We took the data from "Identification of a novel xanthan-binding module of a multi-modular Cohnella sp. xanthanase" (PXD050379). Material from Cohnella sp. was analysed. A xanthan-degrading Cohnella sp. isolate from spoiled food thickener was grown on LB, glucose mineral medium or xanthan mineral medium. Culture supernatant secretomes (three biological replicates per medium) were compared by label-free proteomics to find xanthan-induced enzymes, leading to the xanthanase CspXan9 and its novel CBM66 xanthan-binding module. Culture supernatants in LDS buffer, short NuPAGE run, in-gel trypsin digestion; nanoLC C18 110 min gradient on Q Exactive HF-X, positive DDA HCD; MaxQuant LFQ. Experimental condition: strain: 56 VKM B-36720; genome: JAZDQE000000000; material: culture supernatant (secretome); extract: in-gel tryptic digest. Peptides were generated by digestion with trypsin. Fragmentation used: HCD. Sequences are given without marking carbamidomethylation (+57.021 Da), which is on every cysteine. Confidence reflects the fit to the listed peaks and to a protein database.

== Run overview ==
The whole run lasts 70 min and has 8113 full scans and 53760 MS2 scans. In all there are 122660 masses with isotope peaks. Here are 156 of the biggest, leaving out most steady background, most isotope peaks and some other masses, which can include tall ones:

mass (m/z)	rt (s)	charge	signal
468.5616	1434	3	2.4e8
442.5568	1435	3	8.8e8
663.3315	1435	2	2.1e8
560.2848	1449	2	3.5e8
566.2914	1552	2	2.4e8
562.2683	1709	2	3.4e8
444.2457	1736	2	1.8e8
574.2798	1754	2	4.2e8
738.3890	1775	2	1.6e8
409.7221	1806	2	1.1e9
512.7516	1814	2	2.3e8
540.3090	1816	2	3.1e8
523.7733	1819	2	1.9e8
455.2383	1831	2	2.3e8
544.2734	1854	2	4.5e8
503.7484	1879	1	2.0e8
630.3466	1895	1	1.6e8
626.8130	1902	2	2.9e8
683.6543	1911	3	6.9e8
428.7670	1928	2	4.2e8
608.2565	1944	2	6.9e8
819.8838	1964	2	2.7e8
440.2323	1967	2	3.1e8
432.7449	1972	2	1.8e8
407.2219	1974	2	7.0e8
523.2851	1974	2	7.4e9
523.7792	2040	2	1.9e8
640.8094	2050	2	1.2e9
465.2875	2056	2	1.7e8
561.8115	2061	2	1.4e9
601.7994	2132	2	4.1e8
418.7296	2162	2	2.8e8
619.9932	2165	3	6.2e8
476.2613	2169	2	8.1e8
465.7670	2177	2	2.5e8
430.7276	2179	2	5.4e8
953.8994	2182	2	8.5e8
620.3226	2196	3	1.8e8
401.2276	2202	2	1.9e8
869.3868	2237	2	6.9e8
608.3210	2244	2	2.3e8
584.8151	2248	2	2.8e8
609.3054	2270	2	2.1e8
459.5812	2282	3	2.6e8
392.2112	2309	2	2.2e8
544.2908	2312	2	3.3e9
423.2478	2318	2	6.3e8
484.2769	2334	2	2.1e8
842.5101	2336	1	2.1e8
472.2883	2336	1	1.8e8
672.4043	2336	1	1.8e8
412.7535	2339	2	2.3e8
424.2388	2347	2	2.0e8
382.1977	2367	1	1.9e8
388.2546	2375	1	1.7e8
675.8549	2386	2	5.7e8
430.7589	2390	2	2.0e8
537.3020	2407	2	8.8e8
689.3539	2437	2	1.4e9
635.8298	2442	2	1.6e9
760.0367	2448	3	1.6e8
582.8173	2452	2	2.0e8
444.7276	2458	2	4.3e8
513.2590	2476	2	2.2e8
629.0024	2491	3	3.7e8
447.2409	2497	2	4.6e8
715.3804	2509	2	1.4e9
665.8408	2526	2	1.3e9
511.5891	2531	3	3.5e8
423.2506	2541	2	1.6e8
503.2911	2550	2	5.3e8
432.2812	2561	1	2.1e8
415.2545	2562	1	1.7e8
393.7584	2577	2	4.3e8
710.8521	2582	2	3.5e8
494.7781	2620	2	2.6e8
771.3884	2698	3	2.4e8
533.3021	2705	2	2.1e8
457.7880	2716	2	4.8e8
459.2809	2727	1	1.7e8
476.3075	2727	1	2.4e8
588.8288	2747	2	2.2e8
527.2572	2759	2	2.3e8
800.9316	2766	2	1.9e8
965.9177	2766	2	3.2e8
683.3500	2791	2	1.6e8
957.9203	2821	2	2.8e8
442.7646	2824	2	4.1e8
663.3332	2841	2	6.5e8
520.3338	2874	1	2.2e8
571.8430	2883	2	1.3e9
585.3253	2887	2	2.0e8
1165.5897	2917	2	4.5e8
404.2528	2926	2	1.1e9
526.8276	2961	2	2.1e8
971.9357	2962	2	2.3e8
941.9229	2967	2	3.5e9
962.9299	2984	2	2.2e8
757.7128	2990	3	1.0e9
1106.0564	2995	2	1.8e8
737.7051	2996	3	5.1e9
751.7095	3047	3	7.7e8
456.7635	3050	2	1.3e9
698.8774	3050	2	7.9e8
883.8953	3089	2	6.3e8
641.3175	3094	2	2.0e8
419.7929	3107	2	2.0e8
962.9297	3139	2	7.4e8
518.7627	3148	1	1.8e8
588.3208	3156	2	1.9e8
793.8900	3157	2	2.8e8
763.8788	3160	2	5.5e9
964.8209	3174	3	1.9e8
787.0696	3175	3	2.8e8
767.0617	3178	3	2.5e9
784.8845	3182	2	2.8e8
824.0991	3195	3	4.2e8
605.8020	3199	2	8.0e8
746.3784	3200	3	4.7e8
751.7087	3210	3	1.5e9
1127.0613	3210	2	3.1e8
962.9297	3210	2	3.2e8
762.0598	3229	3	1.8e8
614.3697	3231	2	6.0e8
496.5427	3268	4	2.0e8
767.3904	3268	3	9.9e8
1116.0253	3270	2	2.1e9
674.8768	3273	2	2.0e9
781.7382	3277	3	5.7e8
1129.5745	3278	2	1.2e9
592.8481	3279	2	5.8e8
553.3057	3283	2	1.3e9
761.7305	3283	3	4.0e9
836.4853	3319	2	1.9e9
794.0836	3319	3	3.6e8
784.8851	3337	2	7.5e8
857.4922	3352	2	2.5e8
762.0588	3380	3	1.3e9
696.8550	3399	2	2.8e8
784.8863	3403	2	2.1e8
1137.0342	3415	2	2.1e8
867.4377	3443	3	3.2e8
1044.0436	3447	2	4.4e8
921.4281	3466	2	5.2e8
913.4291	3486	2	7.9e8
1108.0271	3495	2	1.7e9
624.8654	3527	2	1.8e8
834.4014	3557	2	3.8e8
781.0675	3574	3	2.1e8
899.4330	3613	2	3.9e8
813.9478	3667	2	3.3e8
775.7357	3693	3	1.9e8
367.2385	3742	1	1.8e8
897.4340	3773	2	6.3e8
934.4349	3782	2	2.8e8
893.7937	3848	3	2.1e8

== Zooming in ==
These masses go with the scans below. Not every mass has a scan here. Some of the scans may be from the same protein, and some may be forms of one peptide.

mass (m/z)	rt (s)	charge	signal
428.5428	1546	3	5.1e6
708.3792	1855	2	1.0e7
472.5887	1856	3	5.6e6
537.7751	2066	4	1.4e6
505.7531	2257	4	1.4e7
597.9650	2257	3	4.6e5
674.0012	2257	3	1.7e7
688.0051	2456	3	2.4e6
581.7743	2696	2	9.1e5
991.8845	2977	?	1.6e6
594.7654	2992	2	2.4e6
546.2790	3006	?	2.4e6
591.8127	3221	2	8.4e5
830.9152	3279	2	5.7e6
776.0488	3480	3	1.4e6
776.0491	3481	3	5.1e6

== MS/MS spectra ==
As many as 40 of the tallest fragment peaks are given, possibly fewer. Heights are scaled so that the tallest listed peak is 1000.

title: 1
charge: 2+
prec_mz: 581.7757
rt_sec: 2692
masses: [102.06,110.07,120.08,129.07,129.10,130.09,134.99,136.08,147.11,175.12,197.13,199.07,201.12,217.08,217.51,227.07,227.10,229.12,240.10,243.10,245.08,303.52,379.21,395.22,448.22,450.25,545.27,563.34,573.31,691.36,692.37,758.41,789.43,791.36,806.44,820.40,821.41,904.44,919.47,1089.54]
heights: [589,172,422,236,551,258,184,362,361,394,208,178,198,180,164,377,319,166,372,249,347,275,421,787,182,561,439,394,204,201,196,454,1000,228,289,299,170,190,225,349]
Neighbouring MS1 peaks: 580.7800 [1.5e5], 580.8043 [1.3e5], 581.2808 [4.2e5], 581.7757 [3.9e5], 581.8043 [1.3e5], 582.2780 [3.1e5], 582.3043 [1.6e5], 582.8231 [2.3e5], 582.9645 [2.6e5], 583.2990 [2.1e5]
Interpreted peaks: 175.12 y1 | 379.21 y3 | 450.25 y4 | 563.34 y5 | 692.37 y6 | 789.43 y7 | 395.22 y7²⁺ | 245.08 b2 | 227.07 b2-H2O | 102.06 a1 | 217.08 a2 | 129.07 internal AG | 227.10 internal EP | 120.08 immonium F
Possible identities:
  EDEPELAGFR (0.99)

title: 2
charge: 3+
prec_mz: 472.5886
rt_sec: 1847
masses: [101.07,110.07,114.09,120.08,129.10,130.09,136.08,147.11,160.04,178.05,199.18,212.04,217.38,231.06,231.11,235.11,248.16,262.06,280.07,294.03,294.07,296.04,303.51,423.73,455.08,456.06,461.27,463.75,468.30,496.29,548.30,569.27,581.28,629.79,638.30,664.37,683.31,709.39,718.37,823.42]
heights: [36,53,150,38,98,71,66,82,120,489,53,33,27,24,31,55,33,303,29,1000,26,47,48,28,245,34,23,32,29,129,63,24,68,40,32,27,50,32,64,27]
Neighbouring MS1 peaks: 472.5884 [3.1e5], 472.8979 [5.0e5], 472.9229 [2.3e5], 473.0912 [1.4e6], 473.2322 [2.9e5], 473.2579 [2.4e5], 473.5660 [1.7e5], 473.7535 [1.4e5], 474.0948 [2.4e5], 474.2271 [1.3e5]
Interpreted peaks: 147.11 y1 | 461.27 y5 | 548.30 y6 | 823.42 y9 | 496.29 b4 | 129.10 y1-H2O | 130.09 y1-NH3 | 718.37 y8-H2O | 468.30 a4
Possible identities:
  Q[Deamidated]RPIPSSTSGLSGK (0.85)

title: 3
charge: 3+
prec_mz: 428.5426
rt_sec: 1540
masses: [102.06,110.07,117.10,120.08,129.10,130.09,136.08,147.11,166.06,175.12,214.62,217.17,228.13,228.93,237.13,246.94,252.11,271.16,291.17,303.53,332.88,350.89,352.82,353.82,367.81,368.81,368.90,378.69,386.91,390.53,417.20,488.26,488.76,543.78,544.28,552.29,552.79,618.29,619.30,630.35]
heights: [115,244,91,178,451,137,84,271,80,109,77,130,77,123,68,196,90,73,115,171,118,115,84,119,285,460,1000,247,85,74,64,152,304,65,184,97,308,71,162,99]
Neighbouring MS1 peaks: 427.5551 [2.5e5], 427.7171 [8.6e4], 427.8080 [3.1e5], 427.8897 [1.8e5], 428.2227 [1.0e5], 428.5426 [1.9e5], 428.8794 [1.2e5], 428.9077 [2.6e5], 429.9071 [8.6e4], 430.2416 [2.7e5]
Interpreted peaks: 147.11 y1 | 291.17 y3 | 214.62 y4²⁺ | 271.16 y5²⁺ | 390.53 y10³⁺ | 252.11 b2 | 129.10 y1-H2O | 130.09 y1-NH3 | 102.06 immonium E | 110.07 immonium H | 120.08 immonium F
Possible identities:
  NHNTFEIHGSK (0.85)

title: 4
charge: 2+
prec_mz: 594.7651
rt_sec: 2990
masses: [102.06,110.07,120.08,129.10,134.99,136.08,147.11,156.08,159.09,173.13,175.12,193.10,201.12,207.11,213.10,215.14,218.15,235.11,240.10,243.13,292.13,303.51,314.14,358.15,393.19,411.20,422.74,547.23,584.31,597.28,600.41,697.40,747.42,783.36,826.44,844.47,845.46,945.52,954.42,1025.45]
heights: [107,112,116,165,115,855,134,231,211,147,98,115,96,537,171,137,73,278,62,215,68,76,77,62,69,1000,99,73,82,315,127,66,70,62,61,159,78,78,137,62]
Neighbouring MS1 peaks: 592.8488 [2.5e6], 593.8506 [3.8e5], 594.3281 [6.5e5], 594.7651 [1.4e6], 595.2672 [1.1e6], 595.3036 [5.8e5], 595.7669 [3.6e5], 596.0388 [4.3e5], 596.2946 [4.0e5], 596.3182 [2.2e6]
Interpreted peaks: 156.08 y1 | 213.10 y2 | 314.14 y3 | 411.20 y4 | 597.28 y5 | 783.36 y6 | 954.42 y8 | 1025.45 y9 | 235.11 b2 | 292.13 b3 | 393.19 y4-H2O | 207.11 a2 | 358.15 internal GNW | 110.07 immonium H | 136.08 immonium Y | 159.09 immonium W
Possible identities:
  YAGNWWPTGH (0.99)

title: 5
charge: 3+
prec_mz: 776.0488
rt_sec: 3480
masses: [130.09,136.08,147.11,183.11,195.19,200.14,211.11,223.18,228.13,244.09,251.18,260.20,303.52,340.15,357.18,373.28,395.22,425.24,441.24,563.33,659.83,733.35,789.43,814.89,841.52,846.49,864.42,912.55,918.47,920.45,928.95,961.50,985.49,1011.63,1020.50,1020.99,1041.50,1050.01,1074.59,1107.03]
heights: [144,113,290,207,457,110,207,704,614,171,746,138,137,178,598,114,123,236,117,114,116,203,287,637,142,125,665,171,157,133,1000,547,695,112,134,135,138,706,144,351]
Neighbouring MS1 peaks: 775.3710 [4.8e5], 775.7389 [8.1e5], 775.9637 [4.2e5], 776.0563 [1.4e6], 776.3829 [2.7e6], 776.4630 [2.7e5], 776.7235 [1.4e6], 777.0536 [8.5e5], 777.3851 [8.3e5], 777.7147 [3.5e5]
Compared with scan 1, this peptide measures about 1163.59 Da heavier. Recurring here: scan 1's y5, y7 and y7²⁺.
Interpreted peaks: 563.33 y5 | 789.43 y7 | 395.22 y7²⁺ | 918.47 y8 | 659.83 y11²⁺ | 733.35 y12²⁺ | 814.89 y13²⁺ | 864.42 y14²⁺ | 928.95 y15²⁺ | 985.49 y16²⁺ | 1050.01 y17²⁺ | 1107.03 y18²⁺ | 228.13 b2 | 357.18 b3 | 1041.50 y17-NH3²⁺ | 211.11 b2-NH3 | 340.15 b3-NH3 | 200.14 a2 | 244.09 internal NE | 136.08 immonium Y
Possible identities:
  LNELEVYFREDEPELAGFR (0.99)

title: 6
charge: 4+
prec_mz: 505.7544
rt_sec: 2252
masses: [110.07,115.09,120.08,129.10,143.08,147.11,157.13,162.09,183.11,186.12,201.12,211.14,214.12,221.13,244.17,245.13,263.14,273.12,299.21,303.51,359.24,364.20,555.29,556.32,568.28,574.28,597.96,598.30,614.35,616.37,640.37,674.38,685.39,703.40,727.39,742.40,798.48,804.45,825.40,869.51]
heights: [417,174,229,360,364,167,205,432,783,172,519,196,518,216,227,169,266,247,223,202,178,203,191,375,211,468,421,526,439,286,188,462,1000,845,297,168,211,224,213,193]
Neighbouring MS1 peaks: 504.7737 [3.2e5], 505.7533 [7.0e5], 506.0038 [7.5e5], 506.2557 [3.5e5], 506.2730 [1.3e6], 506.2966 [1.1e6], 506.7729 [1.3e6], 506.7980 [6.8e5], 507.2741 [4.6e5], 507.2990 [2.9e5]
Interpreted peaks: 359.24 y3 | 674.38 y6 | 555.29 y16³⁺ | 574.28 y17³⁺ | 597.96 y18³⁺ | 201.12 a2 | 110.07 immonium H | 598.30 y18³⁺ M+1
Possible identities:
  EVAGSGTHGDLNAHSIDLAR (0.90)

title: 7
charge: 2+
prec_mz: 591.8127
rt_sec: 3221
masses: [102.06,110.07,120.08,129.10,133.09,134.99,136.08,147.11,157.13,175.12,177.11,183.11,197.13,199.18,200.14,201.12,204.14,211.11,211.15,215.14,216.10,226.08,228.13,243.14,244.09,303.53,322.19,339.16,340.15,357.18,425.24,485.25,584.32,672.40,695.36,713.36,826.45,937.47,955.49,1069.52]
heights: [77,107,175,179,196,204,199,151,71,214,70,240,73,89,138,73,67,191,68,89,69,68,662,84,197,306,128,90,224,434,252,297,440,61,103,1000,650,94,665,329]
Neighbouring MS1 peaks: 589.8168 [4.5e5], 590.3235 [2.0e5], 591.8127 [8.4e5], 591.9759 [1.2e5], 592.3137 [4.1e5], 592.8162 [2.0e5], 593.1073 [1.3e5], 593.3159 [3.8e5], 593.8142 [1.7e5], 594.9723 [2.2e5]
Interpreted peaks: 175.12 y1 | 322.19 y2 | 485.25 y3 | 584.32 y4 | 713.36 y5 | 826.45 y6 | 955.49 y7 | 1069.52 y8 | 228.13 b2 | 357.18 b3 | 937.47 y7-H2O | 211.11 b2-NH3 | 339.16 b3-H2O | 340.15 b3-NH3 | 200.14 a2 | 215.14 internal EL-CO | 216.10 internal NE-CO | 226.08 internal NE-H2O | 243.14 internal EL | 244.09 internal NE | 102.06 immonium E | 120.08 immonium F | 136.08 immonium Y
Possible identities:
  LNELEVYFR (0.99)

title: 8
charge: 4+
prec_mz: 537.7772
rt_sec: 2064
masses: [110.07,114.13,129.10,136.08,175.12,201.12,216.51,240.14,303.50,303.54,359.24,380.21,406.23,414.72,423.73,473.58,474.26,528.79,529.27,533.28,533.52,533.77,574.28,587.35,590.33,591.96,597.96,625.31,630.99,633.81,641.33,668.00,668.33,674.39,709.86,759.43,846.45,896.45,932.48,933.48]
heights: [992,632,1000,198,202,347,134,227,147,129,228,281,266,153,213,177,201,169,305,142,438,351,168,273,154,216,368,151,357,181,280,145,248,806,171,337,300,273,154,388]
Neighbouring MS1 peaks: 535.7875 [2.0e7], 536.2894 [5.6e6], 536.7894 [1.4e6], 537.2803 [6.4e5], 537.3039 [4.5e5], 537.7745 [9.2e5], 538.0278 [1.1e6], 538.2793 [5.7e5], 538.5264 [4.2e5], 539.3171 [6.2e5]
Compared with scan 6, the neutral mass is about 128.09 Da heavier. The peaks in common include scan 6's y3, y6, y17³⁺ and y18³⁺.
Interpreted peaks: 175.12 y1 | 359.24 y3 | 474.26 y4 | 587.35 y5 | 674.39 y6 | 406.23 y7²⁺ | 641.33 y12²⁺ | 709.86 y13²⁺ | 473.58 y13³⁺ | 574.28 y17³⁺ | 896.45 y18²⁺ | 597.96 y18³⁺ | 630.99 y19³⁺ | 633.81 b13²⁺ | 240.14 b2-H2O | 533.28 prec-H2O⁴⁺ | 533.52 prec-NH3⁴⁺ | 201.12 internal SI | 110.07 immonium H | 533.77 prec-NH3⁴⁺ M+1
Possible identities:
  KEVAGSGTHGDLNAHSIDLAR (0.99)

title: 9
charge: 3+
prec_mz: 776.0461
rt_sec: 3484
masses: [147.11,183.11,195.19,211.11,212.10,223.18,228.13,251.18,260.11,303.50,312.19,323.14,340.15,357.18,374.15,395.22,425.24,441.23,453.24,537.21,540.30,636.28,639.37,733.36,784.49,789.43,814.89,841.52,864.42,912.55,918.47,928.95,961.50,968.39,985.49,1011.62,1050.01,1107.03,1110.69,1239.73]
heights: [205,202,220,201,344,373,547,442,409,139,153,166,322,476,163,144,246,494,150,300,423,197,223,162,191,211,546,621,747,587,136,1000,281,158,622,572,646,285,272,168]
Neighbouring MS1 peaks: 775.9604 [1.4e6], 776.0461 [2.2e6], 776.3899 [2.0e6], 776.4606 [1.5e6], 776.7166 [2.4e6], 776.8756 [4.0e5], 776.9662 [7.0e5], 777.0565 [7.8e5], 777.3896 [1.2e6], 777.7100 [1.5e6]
The same precursor as scan 5 and at about the same time. Recurring here: scan 5's y8, y12²⁺, y13²⁺, y14²⁺, y15²⁺, y16²⁺, y17²⁺ and y18²⁺.
Interpreted peaks: 789.43 y7 | 395.22 y7²⁺ | 918.47 y8 | 733.36 y12²⁺ | 814.89 y13²⁺ | 864.42 y14²⁺ | 928.95 y15²⁺ | 985.49 y16²⁺ | 1050.01 y17²⁺ | 1107.03 y18²⁺ | 228.13 b2 | 357.18 b3 | 211.11 b2-NH3 | 340.15 b3-NH3 | 453.24 b4-NH3
Possible identities:
  LNELEVYFREDEPELAGFR (0.90)
Probable co-eluting peptide: TPLEVVAGPLGVTGLK [z=2] - 147.11 y1 | 312.19 b3 | 441.23 b4 | 540.30 b5 | 639.37 b6 | 784.49 y8 | 841.52 y9 | 912.55 y10 | 1011.62 y11 | 1110.69 y12 | 1239.73 y13

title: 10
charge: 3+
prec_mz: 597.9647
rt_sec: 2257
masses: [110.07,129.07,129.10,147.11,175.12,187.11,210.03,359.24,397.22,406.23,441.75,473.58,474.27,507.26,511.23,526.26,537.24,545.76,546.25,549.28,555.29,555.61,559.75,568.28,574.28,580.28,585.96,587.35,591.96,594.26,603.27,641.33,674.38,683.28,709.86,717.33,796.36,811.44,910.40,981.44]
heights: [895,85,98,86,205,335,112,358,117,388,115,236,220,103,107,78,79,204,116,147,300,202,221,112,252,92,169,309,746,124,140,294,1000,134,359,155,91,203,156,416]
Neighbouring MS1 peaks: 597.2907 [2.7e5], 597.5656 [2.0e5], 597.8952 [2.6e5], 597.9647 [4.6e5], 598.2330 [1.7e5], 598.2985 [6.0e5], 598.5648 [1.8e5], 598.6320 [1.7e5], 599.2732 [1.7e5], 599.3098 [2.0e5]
Against scan 6, the neutral mass is about 228.12 Da lighter. The two peak together, so the shorter may have broken off the longer in the ion source. The peaks in common include that scan's y3, y6 and y17³⁺.
Interpreted peaks: 175.12 y1 | 359.24 y3 | 474.27 y4 | 587.35 y5 | 674.38 y6 | 811.44 y7 | 406.23 y7²⁺ | 441.75 y8²⁺ | 641.33 y12²⁺ | 709.86 y13²⁺ | 526.26 y15³⁺ | 574.28 y17³⁺ | 129.07 b2 | 511.23 b6 | 683.28 b8 | 796.36 b9 | 910.40 b10 | 981.44 b11 | 559.75 b12²⁺ | 603.27 b13²⁺ | 717.33 b15²⁺ | 397.22 y7-H2O²⁺ | 594.26 b13-H2O²⁺ | 591.96 prec-H2O³⁺ | 110.07 immonium H
Possible identities:
  AGSGTHGDLNAHSIDLAR (0.99)

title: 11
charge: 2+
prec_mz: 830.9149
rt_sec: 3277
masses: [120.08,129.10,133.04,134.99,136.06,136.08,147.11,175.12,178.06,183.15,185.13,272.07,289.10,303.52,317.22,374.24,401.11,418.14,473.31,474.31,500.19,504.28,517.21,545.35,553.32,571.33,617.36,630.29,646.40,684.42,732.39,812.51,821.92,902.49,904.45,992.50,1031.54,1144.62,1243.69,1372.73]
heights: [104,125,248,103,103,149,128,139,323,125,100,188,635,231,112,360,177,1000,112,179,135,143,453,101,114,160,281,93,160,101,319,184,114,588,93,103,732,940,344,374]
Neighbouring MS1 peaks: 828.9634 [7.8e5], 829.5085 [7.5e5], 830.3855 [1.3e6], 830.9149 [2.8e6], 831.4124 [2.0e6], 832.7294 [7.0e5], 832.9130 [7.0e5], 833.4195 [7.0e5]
Interpreted peaks: 175.12 y1 | 504.28 y4 | 617.36 y5 | 732.39 y6 | 902.49 y8 | 1031.54 y9 | 1144.62 y10 | 1243.69 y11 | 1372.73 y12 | 289.10 b2 | 418.14 b3 | 517.21 b4 | 630.29 b5 | 272.07 b2-NH3 | 401.11 b3-NH3 | 500.19 b4-NH3 | 133.04 a1
Possible identities:
  CQEVLEAVDLSIER (0.99)

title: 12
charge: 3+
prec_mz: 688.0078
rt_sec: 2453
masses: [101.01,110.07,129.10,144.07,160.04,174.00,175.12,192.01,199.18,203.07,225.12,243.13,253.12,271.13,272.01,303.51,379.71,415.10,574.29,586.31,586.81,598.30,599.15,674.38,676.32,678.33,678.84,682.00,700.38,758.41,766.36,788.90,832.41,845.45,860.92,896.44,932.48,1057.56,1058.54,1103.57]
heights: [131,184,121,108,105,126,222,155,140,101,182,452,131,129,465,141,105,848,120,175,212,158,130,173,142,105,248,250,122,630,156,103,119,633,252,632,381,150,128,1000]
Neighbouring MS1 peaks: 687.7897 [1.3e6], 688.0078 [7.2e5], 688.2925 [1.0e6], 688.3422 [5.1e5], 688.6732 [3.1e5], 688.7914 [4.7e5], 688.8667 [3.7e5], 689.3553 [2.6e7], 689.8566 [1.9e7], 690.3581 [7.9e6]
Interpreted peaks: 175.12 y1 | 674.38 y6 | 788.90 y15²⁺ | 832.41 y16²⁺ | 860.92 y17²⁺ | 574.29 y17³⁺ | 896.44 y18²⁺ | 271.13 b2 | 253.12 b2-H2O | 144.07 a1 | 243.13 a2 | 682.00 prec-H2O³⁺ | 110.07 immonium H
Possible identities:
  [Acetyl]-EVAGSGTHGDLNAHSIDLAR (0.35)

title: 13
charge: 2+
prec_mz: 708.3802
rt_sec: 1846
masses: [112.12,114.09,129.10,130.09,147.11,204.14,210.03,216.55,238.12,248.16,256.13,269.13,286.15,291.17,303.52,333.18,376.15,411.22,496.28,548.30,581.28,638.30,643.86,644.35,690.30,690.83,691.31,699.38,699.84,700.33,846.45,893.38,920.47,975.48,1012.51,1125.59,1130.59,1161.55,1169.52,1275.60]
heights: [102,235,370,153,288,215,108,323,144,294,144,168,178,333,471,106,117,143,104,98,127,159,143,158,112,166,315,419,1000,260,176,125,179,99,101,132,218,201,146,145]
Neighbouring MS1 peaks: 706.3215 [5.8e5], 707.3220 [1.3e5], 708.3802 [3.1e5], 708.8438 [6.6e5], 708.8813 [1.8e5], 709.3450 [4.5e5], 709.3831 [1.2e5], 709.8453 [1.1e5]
The same neutral mass as scan 2, in a different charge state and at about the same time. The peaks in common include scan 2's b4, y1 and y6.
Interpreted peaks: 147.11 y1 | 204.14 y2 | 291.17 y3 | 548.30 y6 | 920.47 y10 | 643.86 y13²⁺ | 286.15 b2 | 496.28 b4 | 1012.51 b10 | 1125.59 b11 | 129.10 y1-H2O | 130.09 y1-NH3 | 269.13 b2-NH3 | 699.38 prec-H2O²⁺ | 644.35 y13²⁺ M+1
Possible identities:
  Q[Deamidated]RPIPSSTSGLSGK (0.99)

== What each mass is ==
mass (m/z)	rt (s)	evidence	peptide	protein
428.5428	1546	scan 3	NHNTFEIHGSK	Gfo/Idh/MocA family oxidoreductase (A0ABT6TK90)
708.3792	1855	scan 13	Q[Deamidated]RPIPSSTSGLSGK	Gfo/Idh/MocA family oxidoreductase (A0ABT6TK90)
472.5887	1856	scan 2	Q[Deamidated]RPIPSSTSGLSGK	Gfo/Idh/MocA family oxidoreductase (A0ABT6TK90)
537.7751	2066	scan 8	KEVAGSGTHGDLNAHSIDLAR	Gfo/Idh/MocA family oxidoreductase (A0ABT6TK90)
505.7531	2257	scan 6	EVAGSGTHGDLNAHSIDLAR	Gfo/Idh/MocA family oxidoreductase (A0ABT6TK90)
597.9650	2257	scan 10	AGSGTHGDLNAHSIDLAR	Gfo/Idh/MocA family oxidoreductase (A0ABT6TK90)
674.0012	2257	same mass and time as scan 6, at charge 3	EVAGSGTHGDLNAHSIDLAR	Gfo/Idh/MocA family oxidoreductase (A0ABT6TK90)
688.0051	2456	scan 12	[Acetyl]-EVAGSGTHGDLNAHSIDLAR (only a guess)	Gfo/Idh/MocA family oxidoreductase (A0ABT6TK90), if the peptide is right
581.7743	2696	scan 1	EDEPELAGFR	Gfo/Idh/MocA family oxidoreductase (A0ABT6TK90)
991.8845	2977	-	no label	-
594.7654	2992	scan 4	YAGNWWPTGH	Gfo/Idh/MocA family oxidoreductase (A0ABT6TK90)
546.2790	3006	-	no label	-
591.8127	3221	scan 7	LNELEVYFR	Gfo/Idh/MocA family oxidoreductase (A0ABT6TK90)
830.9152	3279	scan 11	CQEVLEAVDLSIER	Gfo/Idh/MocA family oxidoreductase (A0ABT6TK90)
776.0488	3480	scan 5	LNELEVYFREDEPELAGFR	Gfo/Idh/MocA family oxidoreductase (A0ABT6TK90)
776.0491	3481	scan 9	LNELEVYFREDEPELAGFR	Gfo/Idh/MocA family oxidoreductase (A0ABT6TK90)

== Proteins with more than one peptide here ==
- Scans 1, 2, 3, 4, 5, 6, 7, 8, 9, 10, 11 and 13: 10 peptides of Gfo/Idh/MocA family oxidoreductase (KB449_19400, A0ABT6TK90, Cohnella hashimotonis). These scans cover residues 171-191, 210-223, 262-272, 282-300, 311-320 and 355-368 of its 377 residues. Scan 12 may belong here too.